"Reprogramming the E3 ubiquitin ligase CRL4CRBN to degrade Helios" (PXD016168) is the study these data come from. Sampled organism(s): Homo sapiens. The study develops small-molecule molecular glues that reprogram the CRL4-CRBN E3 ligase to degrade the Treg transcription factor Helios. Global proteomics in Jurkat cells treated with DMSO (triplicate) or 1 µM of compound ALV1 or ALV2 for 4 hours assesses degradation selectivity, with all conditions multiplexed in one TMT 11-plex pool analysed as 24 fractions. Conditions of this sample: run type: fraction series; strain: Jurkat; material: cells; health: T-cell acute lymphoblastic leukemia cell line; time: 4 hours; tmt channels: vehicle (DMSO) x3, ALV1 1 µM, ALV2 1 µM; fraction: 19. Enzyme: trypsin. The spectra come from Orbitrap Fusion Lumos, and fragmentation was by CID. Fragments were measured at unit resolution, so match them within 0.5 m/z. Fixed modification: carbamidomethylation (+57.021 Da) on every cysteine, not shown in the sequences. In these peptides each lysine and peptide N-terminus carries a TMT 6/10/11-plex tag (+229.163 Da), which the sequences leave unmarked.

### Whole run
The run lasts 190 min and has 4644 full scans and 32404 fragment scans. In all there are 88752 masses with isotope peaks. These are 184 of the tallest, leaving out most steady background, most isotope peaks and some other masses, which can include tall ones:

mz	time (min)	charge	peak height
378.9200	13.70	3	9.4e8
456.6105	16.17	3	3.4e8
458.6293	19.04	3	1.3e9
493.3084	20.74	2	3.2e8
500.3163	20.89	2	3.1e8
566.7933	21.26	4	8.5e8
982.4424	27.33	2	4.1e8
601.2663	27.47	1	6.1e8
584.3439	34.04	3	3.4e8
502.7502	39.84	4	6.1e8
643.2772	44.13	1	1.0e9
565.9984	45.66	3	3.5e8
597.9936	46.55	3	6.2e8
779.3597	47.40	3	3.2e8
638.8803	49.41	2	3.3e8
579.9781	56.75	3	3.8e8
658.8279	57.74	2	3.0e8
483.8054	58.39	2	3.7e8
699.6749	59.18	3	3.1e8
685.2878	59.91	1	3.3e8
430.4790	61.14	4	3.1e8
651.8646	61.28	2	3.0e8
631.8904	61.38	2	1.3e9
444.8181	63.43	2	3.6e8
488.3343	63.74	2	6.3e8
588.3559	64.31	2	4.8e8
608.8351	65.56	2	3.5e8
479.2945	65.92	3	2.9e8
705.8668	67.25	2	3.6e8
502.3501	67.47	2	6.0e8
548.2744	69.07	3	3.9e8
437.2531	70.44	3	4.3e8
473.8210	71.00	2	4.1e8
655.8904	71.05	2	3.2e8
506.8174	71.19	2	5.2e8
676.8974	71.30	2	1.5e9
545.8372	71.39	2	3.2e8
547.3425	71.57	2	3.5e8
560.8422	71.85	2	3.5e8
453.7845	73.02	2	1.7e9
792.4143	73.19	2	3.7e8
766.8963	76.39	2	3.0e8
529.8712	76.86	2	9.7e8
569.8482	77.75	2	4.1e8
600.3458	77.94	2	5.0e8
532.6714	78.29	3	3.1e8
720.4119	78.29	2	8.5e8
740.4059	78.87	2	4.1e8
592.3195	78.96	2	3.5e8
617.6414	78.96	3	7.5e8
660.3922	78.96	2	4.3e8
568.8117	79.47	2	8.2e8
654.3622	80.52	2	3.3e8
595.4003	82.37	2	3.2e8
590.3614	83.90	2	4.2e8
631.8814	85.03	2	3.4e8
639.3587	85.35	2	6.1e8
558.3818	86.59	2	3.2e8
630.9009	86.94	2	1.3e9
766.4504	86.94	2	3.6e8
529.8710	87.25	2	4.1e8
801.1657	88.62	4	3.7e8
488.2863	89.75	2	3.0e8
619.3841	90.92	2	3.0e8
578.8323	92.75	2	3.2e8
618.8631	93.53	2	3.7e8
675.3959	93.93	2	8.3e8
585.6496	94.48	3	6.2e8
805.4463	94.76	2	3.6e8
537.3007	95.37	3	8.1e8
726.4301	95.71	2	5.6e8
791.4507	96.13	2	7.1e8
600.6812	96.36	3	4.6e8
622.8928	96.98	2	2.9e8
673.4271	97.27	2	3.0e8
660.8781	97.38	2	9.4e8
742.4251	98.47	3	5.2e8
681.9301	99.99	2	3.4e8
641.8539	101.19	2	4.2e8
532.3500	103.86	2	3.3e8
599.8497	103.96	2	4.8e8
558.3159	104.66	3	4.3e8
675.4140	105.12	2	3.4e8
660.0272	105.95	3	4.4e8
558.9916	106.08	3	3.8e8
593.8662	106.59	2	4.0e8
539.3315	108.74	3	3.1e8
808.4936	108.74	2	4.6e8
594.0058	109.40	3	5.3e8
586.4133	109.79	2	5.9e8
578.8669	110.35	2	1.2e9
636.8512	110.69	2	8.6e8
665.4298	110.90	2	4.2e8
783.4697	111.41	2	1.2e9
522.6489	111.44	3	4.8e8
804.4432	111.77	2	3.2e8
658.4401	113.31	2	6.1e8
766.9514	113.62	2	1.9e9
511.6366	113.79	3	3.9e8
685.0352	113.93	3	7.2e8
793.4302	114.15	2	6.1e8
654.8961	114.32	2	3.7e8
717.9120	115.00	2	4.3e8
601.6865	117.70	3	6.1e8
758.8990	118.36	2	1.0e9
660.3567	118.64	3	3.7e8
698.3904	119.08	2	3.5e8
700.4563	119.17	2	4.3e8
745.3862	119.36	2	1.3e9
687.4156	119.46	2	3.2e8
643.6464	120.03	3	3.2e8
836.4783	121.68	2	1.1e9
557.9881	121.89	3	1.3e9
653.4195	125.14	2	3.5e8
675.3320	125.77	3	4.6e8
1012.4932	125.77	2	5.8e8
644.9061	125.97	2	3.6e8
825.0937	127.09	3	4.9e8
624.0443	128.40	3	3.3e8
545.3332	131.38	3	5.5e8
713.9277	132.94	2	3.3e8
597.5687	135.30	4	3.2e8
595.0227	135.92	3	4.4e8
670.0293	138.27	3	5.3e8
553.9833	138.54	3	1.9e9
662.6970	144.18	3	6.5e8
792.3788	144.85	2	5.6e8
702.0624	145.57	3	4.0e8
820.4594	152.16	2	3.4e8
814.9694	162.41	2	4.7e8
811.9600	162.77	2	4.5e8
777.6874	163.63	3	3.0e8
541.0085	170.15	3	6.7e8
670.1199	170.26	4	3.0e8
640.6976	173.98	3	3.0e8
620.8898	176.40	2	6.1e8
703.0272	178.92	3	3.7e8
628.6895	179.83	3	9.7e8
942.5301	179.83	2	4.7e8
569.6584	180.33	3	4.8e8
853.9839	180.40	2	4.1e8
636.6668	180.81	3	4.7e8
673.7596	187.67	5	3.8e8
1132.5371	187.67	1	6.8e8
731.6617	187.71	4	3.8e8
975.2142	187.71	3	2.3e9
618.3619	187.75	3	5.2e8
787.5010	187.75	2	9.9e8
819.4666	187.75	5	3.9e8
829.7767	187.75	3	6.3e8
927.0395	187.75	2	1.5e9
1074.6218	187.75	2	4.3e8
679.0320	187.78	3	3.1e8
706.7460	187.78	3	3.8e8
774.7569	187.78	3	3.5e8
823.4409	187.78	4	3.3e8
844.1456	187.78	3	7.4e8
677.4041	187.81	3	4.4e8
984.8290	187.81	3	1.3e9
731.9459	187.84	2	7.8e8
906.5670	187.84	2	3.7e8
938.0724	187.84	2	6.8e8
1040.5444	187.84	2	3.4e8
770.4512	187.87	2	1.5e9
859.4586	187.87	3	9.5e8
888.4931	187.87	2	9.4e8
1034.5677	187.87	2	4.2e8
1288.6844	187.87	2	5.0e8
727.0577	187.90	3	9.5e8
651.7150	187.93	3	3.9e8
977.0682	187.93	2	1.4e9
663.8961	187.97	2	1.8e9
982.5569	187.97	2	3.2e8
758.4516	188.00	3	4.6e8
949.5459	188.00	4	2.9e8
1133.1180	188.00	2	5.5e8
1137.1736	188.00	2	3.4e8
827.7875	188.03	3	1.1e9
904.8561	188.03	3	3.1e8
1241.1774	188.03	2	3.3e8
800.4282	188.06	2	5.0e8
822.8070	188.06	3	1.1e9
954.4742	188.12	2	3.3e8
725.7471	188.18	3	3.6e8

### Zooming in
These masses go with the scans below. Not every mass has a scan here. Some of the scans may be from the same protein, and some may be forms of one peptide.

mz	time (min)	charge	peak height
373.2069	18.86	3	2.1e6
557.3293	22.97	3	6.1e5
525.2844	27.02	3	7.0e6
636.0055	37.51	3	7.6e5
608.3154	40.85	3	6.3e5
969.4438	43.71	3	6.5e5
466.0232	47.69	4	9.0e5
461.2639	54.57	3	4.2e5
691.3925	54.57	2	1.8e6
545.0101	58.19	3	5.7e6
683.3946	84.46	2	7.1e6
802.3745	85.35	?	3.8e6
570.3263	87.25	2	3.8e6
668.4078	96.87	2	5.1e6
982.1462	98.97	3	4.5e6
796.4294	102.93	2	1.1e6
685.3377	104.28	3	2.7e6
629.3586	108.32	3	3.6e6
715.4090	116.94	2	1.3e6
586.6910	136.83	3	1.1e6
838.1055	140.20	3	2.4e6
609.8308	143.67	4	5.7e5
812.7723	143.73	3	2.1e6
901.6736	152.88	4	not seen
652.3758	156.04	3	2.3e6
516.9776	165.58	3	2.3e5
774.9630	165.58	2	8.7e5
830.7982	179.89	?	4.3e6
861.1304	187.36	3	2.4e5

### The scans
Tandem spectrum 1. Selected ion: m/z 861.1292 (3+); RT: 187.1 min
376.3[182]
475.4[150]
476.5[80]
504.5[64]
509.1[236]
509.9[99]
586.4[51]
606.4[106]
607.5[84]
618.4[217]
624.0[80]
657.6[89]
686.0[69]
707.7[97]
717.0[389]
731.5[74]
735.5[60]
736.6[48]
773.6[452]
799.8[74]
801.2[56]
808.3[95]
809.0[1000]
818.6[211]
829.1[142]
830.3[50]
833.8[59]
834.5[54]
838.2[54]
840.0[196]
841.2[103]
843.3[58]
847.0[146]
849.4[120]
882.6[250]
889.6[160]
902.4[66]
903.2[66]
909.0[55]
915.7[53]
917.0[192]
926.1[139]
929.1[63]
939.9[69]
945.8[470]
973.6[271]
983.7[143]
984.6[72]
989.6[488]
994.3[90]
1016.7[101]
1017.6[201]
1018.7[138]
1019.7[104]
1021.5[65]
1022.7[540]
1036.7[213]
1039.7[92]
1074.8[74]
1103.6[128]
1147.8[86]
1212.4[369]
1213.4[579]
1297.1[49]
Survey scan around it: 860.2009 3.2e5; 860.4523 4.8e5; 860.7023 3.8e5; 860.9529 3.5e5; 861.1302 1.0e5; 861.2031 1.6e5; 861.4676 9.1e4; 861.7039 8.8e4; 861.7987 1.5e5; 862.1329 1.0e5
Assigned peaks: 376.3 y1; 504.5 y2; 618.4 y3; 624.0 b8^2; 717.0 b10^2; 731.5 y4; 773.6 b11^2; 818.6 y5; 847.0 y13^2 or b12^2; 882.6 b13^2; 889.6 y6 or b5; 917.0 b14-H2O^2; 926.1 b14^2; 973.6 b15-H2O^2; 1036.7 y7; 1039.7 b16^2; 1103.6 b17^2
Possible sequences:
- YVLHM(ox)IEDGEIFASINQK	confident

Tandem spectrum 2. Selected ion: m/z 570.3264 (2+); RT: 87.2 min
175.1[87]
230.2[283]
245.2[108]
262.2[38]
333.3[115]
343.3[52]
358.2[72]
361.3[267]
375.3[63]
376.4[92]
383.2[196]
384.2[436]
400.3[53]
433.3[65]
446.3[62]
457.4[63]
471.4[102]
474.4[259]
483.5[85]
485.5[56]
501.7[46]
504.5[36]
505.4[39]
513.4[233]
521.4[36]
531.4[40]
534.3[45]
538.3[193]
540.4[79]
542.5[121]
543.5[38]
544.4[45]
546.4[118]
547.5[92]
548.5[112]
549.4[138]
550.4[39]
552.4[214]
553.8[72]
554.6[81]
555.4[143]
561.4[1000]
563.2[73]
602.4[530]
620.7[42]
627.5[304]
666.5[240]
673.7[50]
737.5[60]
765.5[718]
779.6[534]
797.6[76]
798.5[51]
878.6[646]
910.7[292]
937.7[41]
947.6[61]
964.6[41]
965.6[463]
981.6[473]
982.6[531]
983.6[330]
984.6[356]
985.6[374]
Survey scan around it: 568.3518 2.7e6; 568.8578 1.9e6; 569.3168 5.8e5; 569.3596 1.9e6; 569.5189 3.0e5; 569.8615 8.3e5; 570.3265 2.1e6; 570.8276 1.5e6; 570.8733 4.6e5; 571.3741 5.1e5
Assigned peaks: 175.1 y1; 245.2 y2-NH3; 262.2 y2; 333.3 a1; 358.2 y3-NH3; 361.3 b1; 375.3 y3; 446.3 a2; 457.4 b2-NH3; 474.4 b2; 521.4 y4-NH3; 538.3 y4; 561.4 prec-H2O^2; 602.4 b3; 666.5 y5; 737.5 a4; 765.5 b4; 779.6 y6; 878.6 b5; 937.7 a6; 947.6 b6-H2O; 965.6 b6
Possible sequences:
- MIQYLSR	confident

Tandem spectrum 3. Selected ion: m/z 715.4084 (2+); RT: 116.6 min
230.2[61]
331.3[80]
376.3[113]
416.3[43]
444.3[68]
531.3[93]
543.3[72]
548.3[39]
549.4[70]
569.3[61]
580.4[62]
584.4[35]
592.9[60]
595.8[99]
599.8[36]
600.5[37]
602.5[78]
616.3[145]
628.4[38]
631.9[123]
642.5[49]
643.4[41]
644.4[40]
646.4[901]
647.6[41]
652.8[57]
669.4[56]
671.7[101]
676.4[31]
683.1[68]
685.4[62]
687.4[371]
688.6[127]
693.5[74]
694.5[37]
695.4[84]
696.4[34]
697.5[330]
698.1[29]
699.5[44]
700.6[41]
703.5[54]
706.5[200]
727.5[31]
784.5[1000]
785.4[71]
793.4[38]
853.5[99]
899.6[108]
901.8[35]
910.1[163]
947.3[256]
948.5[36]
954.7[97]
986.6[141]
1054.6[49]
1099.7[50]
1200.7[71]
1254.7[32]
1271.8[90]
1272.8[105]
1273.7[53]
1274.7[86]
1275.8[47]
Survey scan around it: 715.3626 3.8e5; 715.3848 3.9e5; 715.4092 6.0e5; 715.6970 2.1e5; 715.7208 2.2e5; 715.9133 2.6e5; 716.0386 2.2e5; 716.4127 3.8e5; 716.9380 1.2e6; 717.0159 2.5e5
Assigned peaks: 331.3 b1; 376.3 y1; 416.3 a2; 444.3 b2; 580.4 y3; 695.4 y4; 696.4 y4 iso1; 706.5 prec-H2O^2; 986.6 y6; 1054.6 b7; 1099.7 y7
Possible sequences:
- TLQYDGFK	tentative

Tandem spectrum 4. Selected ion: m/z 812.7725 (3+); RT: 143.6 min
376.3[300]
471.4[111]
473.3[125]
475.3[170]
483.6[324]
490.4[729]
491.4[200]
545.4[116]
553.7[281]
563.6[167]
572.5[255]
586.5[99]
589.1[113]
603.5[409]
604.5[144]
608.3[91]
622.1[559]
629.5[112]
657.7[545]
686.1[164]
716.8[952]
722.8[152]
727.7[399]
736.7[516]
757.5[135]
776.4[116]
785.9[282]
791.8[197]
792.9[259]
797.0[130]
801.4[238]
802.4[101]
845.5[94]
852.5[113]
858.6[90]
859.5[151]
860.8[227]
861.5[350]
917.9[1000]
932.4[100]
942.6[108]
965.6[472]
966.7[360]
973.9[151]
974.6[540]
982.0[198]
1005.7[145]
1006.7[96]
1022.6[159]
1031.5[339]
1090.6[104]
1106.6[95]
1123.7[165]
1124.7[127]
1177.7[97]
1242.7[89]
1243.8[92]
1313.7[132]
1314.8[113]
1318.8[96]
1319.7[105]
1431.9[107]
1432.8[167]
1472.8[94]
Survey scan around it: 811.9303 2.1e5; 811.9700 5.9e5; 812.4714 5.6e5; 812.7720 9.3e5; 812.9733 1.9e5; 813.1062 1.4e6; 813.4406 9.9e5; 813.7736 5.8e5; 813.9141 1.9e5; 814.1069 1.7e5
Assigned peaks: 376.3 y1; 471.4 b2; 473.3 y2-NH3; 490.4 y2; 491.4 y2 iso1; 545.4 b8^2; 603.5 y3; 604.5 y3 iso1; 629.5 b4; 716.8 b11^2 or y4; 757.5 b5; 845.5 y5; 917.9 b14^2; 942.6 b7; 1005.7 y6; 1006.7 y6 iso1; 1031.5 b16^2; 1318.8 b10; 1431.9 b11
Possible sequences:
- QLSAQGQM(ox)TQLCELINK	confident

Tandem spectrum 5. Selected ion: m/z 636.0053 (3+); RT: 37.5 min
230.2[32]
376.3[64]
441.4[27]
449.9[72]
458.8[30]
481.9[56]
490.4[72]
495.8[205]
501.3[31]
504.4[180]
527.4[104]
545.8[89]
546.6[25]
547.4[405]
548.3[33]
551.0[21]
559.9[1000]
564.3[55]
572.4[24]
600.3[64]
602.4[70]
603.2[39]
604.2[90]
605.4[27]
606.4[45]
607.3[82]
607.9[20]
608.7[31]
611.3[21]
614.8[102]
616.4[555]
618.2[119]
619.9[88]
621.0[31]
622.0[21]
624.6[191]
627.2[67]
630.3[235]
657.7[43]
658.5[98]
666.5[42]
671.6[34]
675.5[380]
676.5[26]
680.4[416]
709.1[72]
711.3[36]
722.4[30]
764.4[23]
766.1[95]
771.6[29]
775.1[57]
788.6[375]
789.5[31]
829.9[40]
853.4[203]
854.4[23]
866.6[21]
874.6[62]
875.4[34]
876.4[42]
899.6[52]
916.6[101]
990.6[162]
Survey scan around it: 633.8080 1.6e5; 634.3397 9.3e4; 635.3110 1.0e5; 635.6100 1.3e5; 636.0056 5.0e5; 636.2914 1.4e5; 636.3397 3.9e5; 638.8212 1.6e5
Assigned peaks: 376.3 y1; 458.8 y6^2; 490.4 y2; 495.8 b7^2; 527.4 y7^2; 547.4 y3; 548.3 y3 iso1; 559.9 b8^2; 607.3 b9-H2O^2 or a4; 616.4 b9^2; 630.3 prec-H2O^3; 658.5 y4-NH3; 675.5 y4; 676.5 y4 iso1; 680.4 b10^2; 722.4 b5; 766.1 b12^2 or y12-H2O^2; 771.6 y5-NH3; 775.1 y12^2; 788.6 y5; 789.5 y5 iso1; 853.4 b6; 854.4 b6 iso1; 899.6 y6-NH3; 916.6 y6; 990.6 b7
Possible sequences:
- QGGYSMHQLQGNK	confident

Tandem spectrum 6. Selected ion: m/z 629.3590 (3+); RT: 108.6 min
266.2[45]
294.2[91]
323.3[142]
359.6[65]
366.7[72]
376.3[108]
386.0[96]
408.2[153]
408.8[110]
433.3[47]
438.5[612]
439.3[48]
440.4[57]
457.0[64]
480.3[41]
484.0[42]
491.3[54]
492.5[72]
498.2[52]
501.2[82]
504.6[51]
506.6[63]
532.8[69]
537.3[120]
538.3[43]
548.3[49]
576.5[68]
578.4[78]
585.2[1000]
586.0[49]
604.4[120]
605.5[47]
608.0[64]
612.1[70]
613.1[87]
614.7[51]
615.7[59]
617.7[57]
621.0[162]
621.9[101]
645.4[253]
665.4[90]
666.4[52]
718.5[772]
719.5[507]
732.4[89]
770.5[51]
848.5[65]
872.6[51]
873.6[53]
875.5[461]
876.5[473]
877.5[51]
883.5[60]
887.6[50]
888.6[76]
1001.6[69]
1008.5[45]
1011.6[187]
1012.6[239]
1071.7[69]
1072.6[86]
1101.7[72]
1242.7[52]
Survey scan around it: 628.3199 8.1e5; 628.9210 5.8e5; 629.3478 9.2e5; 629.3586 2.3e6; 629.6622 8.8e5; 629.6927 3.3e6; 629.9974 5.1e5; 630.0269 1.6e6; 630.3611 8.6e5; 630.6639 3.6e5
Assigned peaks: 438.5 y8^2; 480.3 y4; 491.3 b2; 537.3 y5; 538.3 y5 iso1; 585.2 y11^2; 604.4 b3; 605.5 b3 iso1; 665.4 y6; 718.5 b4; 875.5 y8; 1011.6 b7; 1071.7 y10
Possible sequences:
- NFINPPVPLQGPHAR	confident

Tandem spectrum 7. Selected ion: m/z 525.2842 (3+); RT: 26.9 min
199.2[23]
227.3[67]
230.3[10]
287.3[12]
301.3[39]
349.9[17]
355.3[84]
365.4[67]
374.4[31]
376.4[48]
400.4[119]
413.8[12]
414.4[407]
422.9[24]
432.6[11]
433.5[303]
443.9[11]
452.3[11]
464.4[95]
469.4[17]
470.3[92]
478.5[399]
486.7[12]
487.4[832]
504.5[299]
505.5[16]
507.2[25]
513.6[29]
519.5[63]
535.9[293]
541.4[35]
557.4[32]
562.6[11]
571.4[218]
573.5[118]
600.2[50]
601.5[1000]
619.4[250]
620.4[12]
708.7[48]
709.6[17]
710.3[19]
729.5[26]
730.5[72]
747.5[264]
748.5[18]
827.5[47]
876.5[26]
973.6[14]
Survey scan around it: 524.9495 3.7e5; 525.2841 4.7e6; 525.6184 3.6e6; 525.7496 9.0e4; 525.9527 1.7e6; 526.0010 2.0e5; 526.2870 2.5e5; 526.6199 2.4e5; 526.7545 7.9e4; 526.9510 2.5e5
Assigned peaks: 374.4 y5^2; 376.4 y1; 414.4 b5^2; 433.5 y2; 464.4 b2; 478.5 b6^2; 487.4 y7^2; 504.5 y3; 505.5 y3 iso1; 519.5 prec-H2O^3; 535.9 b7^2; 571.4 b8^2; 573.5 a3; 600.2 b9^2; 601.5 b3; 619.4 y4; 620.4 y4 iso1; 729.5 y5-H2O; 730.5 y5-NH3; 747.5 y5; 748.5 y5 iso1; 827.5 b5; 876.5 y6; 973.6 y7
Possible sequences:
- SFHPEQDAGK	confident

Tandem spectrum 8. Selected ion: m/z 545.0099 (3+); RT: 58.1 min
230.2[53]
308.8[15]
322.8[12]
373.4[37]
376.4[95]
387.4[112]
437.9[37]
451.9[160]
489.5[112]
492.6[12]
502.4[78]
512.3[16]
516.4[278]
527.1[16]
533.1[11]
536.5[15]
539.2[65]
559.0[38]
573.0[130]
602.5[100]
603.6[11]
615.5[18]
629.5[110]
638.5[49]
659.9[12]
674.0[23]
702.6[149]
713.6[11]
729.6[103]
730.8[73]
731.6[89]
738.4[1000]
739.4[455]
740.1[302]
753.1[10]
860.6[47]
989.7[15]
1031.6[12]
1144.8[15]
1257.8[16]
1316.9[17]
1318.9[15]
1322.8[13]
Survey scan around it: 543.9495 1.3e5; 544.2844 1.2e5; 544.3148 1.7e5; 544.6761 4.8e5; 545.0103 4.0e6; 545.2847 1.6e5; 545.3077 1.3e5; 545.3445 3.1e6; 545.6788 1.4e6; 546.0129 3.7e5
Assigned peaks: 376.4 y1; 387.4 b3^2; 451.9 b4^2; 489.5 y2; 516.4 b5^2; 539.2 prec-H2O^3; 573.0 b6^2; 602.5 y3; 603.6 y3 iso1; 629.5 b7^2; 674.0 y7^2; 731.6 y4; 860.6 y5; 989.7 y6; 1144.8 b6; 1257.8 b7
Possible sequences:
- GKEEEILK	confident

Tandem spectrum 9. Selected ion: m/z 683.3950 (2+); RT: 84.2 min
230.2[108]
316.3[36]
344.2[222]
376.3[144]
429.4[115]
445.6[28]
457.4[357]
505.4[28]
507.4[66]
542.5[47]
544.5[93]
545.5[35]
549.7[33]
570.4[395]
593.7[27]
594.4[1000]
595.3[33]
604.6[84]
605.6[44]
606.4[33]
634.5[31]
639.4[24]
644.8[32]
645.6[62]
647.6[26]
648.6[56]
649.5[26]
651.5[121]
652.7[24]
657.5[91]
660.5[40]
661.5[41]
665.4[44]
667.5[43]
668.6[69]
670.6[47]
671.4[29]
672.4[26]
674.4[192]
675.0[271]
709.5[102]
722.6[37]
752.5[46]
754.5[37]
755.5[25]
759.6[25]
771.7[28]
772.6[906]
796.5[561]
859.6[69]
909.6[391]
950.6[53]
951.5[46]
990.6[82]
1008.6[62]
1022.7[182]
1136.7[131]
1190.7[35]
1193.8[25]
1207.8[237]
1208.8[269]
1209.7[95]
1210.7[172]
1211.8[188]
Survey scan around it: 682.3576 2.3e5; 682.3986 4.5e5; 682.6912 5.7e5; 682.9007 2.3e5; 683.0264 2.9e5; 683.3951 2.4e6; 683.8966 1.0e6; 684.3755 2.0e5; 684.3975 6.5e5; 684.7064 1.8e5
Assigned peaks: 316.3 a1; 344.2 b1; 376.3 y1; 429.4 a2; 457.4 b2; 507.4 y2; 542.5 a3; 570.4 b3; 594.4 y3; 595.3 y3 iso1; 639.4 b4-H2O; 657.5 b4; 674.4 prec-H2O^2; 709.5 y4; 754.5 b5-H2O; 772.6 b5; 796.5 y5; 859.6 b6; 909.6 y6; 990.6 b7; 1022.7 y7
Possible sequences:
- NLISDSMK	confident

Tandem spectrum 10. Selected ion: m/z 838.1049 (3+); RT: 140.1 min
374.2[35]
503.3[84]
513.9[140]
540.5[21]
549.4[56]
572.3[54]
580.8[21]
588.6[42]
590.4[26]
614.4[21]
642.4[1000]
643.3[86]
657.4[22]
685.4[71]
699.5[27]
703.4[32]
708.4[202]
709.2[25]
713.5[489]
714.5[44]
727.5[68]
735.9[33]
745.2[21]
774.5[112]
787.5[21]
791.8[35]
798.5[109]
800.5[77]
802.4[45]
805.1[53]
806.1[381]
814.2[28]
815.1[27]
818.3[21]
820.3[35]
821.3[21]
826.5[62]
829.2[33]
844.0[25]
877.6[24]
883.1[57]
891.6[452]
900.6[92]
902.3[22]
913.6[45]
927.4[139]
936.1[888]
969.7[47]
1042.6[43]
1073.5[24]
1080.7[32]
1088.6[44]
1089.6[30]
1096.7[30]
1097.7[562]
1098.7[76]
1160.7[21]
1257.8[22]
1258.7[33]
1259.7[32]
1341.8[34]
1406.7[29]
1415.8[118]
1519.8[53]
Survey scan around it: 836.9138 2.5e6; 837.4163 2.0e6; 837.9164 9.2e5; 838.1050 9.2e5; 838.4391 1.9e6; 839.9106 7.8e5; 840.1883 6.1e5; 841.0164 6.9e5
Assigned peaks: 513.9 b8^2; 614.4 b3; 642.4 y5; 643.3 y5 iso1; 708.4 y12^2; 713.5 y6; 714.5 y6 iso1; 727.5 b4; 798.5 b5; 800.5 b13^2; 826.5 y7; 844.0 b14^2; 891.6 b15-H2O^2; 900.6 b15^2; 913.6 y8; 927.4 b16-H2O^2; 936.1 b16^2; 969.7 b7; 1042.6 y9; 1080.7 b9-NH3; 1097.7 b9; 1098.7 b9 iso1; 1160.7 b20-H2O^2; 1341.8 b11; 1415.8 y12
Possible sequences:
- QQQLAGNGAPFEESLAPLQER	confident

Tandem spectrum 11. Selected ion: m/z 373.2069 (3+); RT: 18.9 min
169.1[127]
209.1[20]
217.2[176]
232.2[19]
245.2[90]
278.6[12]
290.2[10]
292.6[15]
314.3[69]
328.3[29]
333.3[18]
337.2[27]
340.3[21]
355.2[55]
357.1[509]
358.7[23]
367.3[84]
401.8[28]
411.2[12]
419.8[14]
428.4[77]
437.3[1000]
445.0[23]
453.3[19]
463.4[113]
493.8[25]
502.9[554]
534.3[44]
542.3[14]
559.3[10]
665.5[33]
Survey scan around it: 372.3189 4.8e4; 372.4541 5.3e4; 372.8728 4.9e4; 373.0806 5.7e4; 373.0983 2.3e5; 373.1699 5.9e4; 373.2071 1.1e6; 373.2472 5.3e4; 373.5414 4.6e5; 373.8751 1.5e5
Assigned peaks: no ion series assigned
Possible sequences: no confident match

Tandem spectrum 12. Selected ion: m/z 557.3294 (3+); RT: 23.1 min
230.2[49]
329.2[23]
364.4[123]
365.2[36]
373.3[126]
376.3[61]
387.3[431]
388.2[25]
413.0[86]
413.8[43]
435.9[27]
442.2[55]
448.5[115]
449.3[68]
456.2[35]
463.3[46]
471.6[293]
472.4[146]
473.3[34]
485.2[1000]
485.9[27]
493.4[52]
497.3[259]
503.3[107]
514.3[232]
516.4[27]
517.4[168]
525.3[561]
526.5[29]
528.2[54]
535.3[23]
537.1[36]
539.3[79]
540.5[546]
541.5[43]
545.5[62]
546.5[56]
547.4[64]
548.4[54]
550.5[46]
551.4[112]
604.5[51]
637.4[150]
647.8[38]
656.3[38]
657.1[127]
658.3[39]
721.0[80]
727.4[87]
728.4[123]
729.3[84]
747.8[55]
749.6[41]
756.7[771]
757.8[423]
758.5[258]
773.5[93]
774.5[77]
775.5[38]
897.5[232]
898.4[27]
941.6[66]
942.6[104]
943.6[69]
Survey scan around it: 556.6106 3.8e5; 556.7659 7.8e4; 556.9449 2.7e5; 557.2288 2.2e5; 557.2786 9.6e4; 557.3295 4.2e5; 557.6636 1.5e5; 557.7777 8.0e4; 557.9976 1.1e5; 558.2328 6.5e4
Assigned peaks: 376.3 y1; 387.3 b3^2; 435.9 b4^2; 463.3 y2; 517.4 b5^2; 550.5 y3; 551.4 prec-H2O^3; 604.5 b7^2; 637.4 y4; 647.8 b8^2; 773.5 b3; 897.5 y6; 898.4 y6 iso1
Possible sequences:
- GKEPYSSSK	leaning

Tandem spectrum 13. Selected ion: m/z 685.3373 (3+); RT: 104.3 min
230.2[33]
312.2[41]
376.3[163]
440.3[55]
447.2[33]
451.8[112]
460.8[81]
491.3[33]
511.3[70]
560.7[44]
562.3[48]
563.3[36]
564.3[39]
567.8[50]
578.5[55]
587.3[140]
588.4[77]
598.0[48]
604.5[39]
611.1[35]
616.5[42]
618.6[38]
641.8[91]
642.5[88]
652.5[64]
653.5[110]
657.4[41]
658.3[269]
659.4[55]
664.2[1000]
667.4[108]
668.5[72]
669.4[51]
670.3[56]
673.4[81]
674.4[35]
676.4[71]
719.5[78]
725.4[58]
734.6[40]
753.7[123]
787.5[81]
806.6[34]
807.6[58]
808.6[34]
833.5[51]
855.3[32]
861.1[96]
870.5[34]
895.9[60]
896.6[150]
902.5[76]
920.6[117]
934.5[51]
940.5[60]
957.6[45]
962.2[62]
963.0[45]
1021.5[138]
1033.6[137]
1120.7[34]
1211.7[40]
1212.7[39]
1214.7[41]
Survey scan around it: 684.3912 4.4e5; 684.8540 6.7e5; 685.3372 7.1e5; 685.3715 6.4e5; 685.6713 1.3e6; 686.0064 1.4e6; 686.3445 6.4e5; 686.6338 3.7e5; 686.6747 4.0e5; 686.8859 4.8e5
Assigned peaks: 440.3 y3; 460.8 b6^2; 511.3 y8^2; 567.8 y9^2; 587.3 y4; 604.5 b3; 658.3 y5; 719.5 b4; 734.6 b11^2; 787.5 y6; 833.5 b5; 902.5 b6-H2O; 920.6 b6; 934.5 y7; 940.5 b14^2; 1021.5 y8; 1033.6 b7; 1120.7 b8
Possible sequences:
- IFNDNSLSM(ox)EAFQHR	confident

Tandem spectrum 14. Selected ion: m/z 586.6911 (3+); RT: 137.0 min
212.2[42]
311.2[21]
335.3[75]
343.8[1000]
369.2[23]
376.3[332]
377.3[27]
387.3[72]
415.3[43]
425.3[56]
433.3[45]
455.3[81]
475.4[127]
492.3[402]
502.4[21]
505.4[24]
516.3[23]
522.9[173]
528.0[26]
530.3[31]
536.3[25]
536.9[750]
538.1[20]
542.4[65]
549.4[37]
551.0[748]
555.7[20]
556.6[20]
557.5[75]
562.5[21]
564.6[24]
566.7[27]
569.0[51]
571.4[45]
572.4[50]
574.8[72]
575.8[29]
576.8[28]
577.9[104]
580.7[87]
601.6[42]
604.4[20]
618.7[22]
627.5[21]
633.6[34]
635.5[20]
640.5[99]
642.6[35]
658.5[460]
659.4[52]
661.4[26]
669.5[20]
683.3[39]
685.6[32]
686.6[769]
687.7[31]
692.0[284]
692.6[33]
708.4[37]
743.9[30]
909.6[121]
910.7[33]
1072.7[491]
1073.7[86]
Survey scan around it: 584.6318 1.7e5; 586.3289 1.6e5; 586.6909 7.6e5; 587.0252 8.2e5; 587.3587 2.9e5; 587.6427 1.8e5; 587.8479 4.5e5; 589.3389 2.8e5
Assigned peaks: 343.8 y4^2; 376.3 y1; 377.3 y1 iso1; 425.3 y5^2; 455.3 b7^2; 475.4 y2; 502.4 y7^2; 536.9 b8^2; 551.0 y8^2; 557.5 b3; 580.7 prec-H2O^3; 601.6 y9^2; 640.5 b4-H2O; 642.6 b10^2; 658.5 b4; 659.4 b4 iso1; 669.5 y4-NH3; 686.6 y4; 687.7 y4 iso1; 692.0 b11^2; 909.6 b7; 910.7 b7 iso1; 1072.7 b8; 1073.7 b8 iso1
Possible sequences:
- TLITPPGYPNVK	confident

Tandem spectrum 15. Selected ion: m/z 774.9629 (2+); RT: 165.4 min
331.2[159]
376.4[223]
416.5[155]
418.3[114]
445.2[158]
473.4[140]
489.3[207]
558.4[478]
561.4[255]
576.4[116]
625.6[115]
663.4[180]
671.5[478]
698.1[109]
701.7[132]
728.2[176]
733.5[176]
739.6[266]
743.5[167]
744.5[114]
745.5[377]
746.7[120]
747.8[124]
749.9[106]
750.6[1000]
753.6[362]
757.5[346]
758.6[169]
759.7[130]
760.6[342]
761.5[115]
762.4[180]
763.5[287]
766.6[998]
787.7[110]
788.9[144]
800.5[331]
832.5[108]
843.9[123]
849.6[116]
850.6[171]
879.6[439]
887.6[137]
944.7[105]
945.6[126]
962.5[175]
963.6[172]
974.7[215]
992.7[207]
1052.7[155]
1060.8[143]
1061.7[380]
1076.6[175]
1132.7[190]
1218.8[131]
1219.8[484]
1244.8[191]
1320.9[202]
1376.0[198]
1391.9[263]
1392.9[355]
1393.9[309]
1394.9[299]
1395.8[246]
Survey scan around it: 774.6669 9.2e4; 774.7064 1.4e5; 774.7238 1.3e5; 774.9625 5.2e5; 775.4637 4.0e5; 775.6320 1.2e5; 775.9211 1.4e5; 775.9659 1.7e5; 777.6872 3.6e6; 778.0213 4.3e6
Assigned peaks: 331.2 b1; 418.3 b2; 489.3 b3; 558.4 b4-H2O; 576.4 b4; 663.4 b5; 762.4 b6; 787.7 y7; 849.6 b7; 962.5 b8; 1060.8 y10; 1218.8 y12
Possible sequences:
- TSASSVSLLSVLR	confident

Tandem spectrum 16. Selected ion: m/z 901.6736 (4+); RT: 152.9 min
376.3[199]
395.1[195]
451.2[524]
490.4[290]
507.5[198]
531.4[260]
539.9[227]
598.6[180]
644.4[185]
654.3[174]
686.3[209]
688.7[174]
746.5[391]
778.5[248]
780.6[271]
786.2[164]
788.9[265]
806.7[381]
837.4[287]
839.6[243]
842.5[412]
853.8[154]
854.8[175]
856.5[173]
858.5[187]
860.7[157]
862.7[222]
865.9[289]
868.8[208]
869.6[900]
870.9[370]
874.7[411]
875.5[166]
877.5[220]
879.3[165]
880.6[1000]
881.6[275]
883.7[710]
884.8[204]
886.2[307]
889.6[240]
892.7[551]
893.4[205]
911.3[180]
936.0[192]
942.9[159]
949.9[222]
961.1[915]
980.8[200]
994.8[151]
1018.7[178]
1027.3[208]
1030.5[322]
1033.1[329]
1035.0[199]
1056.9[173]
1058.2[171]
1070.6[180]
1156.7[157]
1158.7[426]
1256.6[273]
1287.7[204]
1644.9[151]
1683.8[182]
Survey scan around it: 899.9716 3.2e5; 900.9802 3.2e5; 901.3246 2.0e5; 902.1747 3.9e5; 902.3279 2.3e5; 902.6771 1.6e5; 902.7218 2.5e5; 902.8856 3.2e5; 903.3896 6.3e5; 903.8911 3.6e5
Assigned peaks: 490.4 b6^2; 531.4 y4; 644.4 y10^2; 686.3 y16^3; 746.5 b10^2; 778.5 y6; 842.5 y13^2 or b5; 893.4 y7; 942.9 b21^3; 961.1 b14^2; 1030.5 y8; 1056.9 y17^2; 1158.7 y9; 1256.6 y20^2; 1287.7 b19^2 or y10; 1683.8 y13
Possible sequences:
- QLPCNHLFHDGCIVPWLEQHDSCPVCR	confident

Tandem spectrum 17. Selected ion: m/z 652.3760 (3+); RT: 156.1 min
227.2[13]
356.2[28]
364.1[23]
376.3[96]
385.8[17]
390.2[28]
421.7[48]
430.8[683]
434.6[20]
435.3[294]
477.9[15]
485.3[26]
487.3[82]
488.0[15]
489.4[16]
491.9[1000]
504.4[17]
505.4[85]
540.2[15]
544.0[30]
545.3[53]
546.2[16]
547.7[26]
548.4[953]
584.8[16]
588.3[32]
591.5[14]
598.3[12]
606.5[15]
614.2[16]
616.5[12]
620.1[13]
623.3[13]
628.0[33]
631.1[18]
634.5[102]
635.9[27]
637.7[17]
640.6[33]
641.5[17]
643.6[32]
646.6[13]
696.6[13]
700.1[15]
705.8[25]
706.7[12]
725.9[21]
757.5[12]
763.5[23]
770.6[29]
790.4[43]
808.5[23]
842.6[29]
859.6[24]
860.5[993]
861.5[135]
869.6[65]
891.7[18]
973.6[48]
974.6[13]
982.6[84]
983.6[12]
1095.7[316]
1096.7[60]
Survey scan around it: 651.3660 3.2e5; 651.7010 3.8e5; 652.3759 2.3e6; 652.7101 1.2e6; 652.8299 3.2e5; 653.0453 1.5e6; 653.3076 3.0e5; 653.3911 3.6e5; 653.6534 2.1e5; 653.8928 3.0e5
Assigned peaks: 376.3 y1; 430.8 y5^2; 435.3 b6^2; 487.3 y6^2; 491.9 b7^2; 505.4 y2; 544.0 y7^2; 545.3 b3; 546.2 b3 iso1; 548.4 b8^2; 634.5 y3; 763.5 y4; 770.6 b5; 790.4 b12^2; 842.6 y5-H2O; 860.5 y5; 861.5 y5 iso1; 869.6 b6; 973.6 y6; 974.6 y6 iso1; 982.6 b7; 983.6 b7 iso1; 1095.7 b8; 1096.7 b8 iso1
Possible sequences:
- DSIPQVLLPEEEK	confident

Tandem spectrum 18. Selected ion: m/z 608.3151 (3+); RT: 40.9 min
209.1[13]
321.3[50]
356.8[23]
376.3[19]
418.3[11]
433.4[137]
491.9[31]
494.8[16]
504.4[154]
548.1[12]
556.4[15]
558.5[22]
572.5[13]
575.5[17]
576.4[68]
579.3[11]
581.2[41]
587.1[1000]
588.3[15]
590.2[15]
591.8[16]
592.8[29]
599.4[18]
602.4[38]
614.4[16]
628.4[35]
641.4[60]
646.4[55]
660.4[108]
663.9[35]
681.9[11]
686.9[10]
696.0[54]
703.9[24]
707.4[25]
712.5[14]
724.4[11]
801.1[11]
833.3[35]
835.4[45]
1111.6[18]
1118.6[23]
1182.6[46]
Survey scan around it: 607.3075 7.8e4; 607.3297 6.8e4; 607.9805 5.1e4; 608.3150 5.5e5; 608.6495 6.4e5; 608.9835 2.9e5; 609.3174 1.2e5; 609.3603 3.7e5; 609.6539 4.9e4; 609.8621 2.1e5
Assigned peaks: 321.3 y4^2; 356.8 y5^2; 376.3 y1; 433.4 y2; 491.9 b5^2; 504.4 y3; 579.3 b2; 602.4 prec-H2O^3; 641.4 y4; 660.4 b8^2; 696.0 b9^2; 707.4 b3; 712.5 y5; 835.4 b4; 1111.6 b6; 1182.6 b7
Possible sequences:
- YWQQM(ox)EAHAGK	confident

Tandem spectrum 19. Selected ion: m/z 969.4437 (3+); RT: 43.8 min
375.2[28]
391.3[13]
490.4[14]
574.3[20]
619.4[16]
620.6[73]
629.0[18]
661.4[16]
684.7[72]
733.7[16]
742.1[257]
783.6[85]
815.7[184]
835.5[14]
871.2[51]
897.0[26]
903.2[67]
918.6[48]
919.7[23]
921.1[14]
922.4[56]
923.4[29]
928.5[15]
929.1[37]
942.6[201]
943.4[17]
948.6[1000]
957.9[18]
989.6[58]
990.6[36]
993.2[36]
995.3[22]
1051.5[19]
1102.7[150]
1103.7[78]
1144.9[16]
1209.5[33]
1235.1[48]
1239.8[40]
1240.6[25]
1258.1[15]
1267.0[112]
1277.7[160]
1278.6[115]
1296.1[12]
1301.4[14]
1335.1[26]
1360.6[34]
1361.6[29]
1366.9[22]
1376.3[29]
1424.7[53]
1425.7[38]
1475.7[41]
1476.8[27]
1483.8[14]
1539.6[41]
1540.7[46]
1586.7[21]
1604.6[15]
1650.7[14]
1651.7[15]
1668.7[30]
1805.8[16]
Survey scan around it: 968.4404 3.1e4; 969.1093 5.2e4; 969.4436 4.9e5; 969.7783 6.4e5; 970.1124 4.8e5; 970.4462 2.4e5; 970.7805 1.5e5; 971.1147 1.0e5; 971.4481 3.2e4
Assigned peaks: 490.4 y4; 619.4 y5; 620.6 b10^2; 684.7 b11^2; 742.1 b12^2; 815.7 b13^2; 903.2 y15^2; 918.6 b7; 922.4 y8; 923.4 y8 iso1; 989.6 b8; 990.6 b8 iso1; 993.2 b16^2; 995.3 y17^2; 1051.5 y9; 1102.7 b9; 1103.7 b9 iso1; 1239.8 b10; 1240.6 b10 iso1; 1267.0 y22^2 or b21^2; 1277.7 y11; 1278.6 y11 iso1; 1366.9 b23^2; 1424.7 y12; 1425.7 y12 iso1; 1539.6 y13; 1540.7 y13 iso1
Possible sequences:
- SGTVSQEALHQDM(ox)PEESSEEDSLR	confident

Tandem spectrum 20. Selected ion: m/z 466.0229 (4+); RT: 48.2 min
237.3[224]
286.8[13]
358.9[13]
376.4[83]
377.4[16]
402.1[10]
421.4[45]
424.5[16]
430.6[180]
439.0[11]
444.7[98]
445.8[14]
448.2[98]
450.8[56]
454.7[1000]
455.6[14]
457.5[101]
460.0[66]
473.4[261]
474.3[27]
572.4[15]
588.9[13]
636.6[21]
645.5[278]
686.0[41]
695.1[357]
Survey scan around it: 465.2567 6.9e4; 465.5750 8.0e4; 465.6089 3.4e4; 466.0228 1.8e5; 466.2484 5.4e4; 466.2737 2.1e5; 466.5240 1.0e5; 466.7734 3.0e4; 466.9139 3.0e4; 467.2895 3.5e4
Assigned peaks: 237.3 y2^2; 376.4 y1; 377.4 y1 iso1; 430.6 y10^3 or b11^3; 473.4 y2; 474.3 y2 iso1; 645.5 y10^2 or b11^2; 686.0 b12-H2O^2; 695.1 b12^2
Possible sequences:
- ATLGTN(deam)GHHGLVPK	leaning

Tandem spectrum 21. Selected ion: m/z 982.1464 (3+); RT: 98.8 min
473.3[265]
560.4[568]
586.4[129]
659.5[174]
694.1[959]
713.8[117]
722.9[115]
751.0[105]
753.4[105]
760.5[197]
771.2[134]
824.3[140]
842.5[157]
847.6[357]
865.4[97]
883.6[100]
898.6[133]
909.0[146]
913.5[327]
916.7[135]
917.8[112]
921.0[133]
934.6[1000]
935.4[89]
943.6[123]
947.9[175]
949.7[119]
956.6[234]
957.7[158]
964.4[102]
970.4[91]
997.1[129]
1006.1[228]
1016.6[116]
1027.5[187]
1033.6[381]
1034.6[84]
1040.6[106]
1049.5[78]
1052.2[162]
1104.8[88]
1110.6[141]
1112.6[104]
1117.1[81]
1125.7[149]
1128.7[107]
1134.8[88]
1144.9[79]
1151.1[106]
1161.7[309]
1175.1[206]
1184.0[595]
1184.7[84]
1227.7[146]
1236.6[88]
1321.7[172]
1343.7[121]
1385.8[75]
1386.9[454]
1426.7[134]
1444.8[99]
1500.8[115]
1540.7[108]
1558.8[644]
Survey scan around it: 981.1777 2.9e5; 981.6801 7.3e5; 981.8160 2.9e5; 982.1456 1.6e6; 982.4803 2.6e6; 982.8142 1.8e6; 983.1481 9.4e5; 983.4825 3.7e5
Assigned peaks: 473.3 y4; 560.4 y5; 586.4 b4-H3PO4; 659.5 y6; 694.1 y14^2; 751.0 y15^2; 753.4 b5-H2O; 760.5 y7; 842.5 b6; 847.6 y8; 865.4 y17^2; 883.6 b15-H2O^2; 909.0 y18^2; 913.5 b7; 921.0 b16^2; 934.6 y9; 935.4 y9 iso1; 949.7 prec-H3PO4^3; 956.6 b17^2; 997.1 b18-H2O^2; 1006.1 b18^2; 1016.6 y20^2 or y10-NH3; 1027.5 b8; 1033.6 y10; 1034.6 y10 iso1; 1040.6 b19-H2O^2; 1049.5 b19^2; 1052.2 y21^2; 1104.8 y11; 1110.6 b9-H2O; 1128.7 b9; 1134.8 b21-H2O^2; 1161.7 y12; 1184.0 b22-H2O^2; 1227.7 b23-H2O^2; 1236.6 b23^2; 1321.7 b25^2; 1343.7 b11; 1385.8 b26^2; 1386.9 y14; 1426.7 b12-H2O; 1444.8 b12; 1500.8 y15; 1558.8 b13
Possible sequences:
- SSS(ph)LSAANTSQTNPQGAVSSTVSGLQR	tentative
- SS(ph)SLSAANTSQTNPQGAVSSTVSGLQR	doubtful
- S(ph)SSLSAANTSQTNPQGAVSSTVSGLQR	doubtful

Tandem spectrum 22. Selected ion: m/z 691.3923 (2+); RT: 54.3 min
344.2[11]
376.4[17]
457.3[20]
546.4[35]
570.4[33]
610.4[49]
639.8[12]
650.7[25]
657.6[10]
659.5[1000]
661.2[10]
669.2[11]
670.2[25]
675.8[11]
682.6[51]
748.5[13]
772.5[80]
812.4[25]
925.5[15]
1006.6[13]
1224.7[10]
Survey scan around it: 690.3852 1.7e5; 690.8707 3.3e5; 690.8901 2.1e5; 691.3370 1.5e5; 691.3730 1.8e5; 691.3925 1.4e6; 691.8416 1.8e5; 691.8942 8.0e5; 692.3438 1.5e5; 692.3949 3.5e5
Relative to scan 9, the neutral mass is about 15.99 Da heavier. Recurring here: that scan's b1, b2, b3, b5 and y1. Shifted by that mass: that scan's b7 to 1006.6, y3 to 610.4, y5 to 812.4.
Assigned peaks: 344.2 b1; 376.4 y1; 457.3 b2; 570.4 b3; 610.4 y3; 682.6 prec-H2O^2; 772.5 b5; 812.4 y5; 1006.6 b7
Possible sequences:
- NLISDSM(ox)K	confident

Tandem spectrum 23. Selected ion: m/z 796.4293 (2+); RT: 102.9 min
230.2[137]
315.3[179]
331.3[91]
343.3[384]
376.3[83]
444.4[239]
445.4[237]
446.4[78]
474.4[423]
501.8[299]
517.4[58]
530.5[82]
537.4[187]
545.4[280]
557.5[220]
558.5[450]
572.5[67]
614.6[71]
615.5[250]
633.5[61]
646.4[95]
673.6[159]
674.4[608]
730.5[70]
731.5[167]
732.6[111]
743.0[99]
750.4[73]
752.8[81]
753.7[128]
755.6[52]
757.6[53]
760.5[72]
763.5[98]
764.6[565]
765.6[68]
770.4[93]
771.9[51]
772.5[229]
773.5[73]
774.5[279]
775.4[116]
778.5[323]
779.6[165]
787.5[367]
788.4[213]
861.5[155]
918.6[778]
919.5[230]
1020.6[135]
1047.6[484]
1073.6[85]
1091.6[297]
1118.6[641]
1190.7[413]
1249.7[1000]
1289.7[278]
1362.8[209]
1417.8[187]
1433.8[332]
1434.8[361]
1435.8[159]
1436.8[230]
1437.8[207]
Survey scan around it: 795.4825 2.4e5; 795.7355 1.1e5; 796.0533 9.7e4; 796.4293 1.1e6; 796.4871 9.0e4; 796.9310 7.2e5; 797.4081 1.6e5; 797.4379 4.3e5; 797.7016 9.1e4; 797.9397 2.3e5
Assigned peaks: 315.3 a1; 343.3 b1; 474.4 b2; 517.4 a3; 545.4 b3; 572.5 y5; 646.4 a4; 673.6 y6; 674.4 b4; 731.5 b5; 760.5 a6; 770.4 b6-H2O; 787.5 prec-H2O^2; 861.5 y8; 918.6 y9; 919.5 b7; 1020.6 b8; 1047.6 y10; 1073.6 b9-H2O; 1091.6 b9; 1118.6 y11; 1190.7 b10; 1249.7 y12; 1289.7 b11; 1417.8 b12
Possible sequences:
- LMAEGGMTAVVQR	confident

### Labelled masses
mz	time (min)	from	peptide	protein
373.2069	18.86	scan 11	unknown	-
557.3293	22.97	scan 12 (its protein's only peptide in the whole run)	GKEPYSSSK (uncertain)	HSD17B7, if the peptide is right (rests on one peptide)
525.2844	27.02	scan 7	SFHPEQDAGK	WDR18
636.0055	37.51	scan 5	QGGYSMHQLQGNK	ASAP1
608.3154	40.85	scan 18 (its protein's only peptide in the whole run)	YWQQM(ox)EAHAGK	ZC3H7B (rests on one peptide)
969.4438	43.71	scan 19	SGTVSQEALHQDM(ox)PEESSEEDSLR	AMBRA1
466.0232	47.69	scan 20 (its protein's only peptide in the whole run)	ATLGTN(deam)GHHGLVPK (uncertain)	PAG1, if the peptide is right (rests on one peptide)
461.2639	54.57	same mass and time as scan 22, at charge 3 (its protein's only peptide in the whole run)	NLISDSM(ox)K	POLR1E (rests on one peptide)
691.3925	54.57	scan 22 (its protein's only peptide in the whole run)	NLISDSM(ox)K	POLR1E (rests on one peptide)
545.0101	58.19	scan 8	GKEEEILK	POP1
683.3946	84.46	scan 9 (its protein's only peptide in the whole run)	NLISDSMK	POLR1E (rests on one peptide)
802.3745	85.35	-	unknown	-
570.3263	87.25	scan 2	MIQYLSR	AMBRA1
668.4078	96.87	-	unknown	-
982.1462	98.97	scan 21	SSS(ph)LSAANTSQTNPQGAVSSTVSGLQR (site uncertain)	ARHGEF6
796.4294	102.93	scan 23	LMAEGGMTAVVQR	AMBRA1
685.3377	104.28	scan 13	IFNDNSLSM(ox)EAFQHR	STAT6
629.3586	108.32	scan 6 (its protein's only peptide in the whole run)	NFINPPVPLQGPHAR	JRK (rests on one peptide)
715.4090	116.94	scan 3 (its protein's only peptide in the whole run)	TLQYDGFK (uncertain)	C21orf140, if the peptide is right (rests on one peptide)
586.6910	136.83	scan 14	TLITPPGYPNVK	L3MBTL3
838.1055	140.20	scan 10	QQQLAGNGAPFEESLAPLQER	STAT6
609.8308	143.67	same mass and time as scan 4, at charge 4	QLSAQGQM(ox)TQLCELINK	COPS3
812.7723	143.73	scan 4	QLSAQGQM(ox)TQLCELINK	COPS3
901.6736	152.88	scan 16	QLPCNHLFHDGCIVPWLEQHDSCPVCR	RNF126
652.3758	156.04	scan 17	DSIPQVLLPEEEK	ARHGEF6
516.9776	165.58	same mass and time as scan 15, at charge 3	TSASSVSLLSVLR	AMBRA1
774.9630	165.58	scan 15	TSASSVSLLSVLR	AMBRA1
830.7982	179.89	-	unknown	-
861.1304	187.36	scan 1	YVLHM(ox)IEDGEIFASINQK	COPS3

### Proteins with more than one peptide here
- Scans 1 and 4: 2 peptides of COP9 signalosome complex subunit 3 (COPS3, Q9UNS2). These scans cover residues 14-30 and 337-354 of its 423 residues.
- Scans 2, 15, 19 and 23: 4 peptides of Activating molecule in BECN1-regulated autophagy protein 1 (AMBRA1, Q9C0C7). These scans cover residues 440-452, 667-690, 731-737 and 1154-1166 of its 1298 residues.
- Scans 10 and 13: 2 peptides of Signal transducer and activator of transcription 6 (STAT6, P42226). These scans cover residues 207-227 and 481-495 of its 847 residues.
- Scans 17 and 21: 2 peptides of Rho guanine nucleotide exchange factor 6 (ARHGEF6, Q15052). These scans cover residues 122-148 and 683-695 of its 776 residues.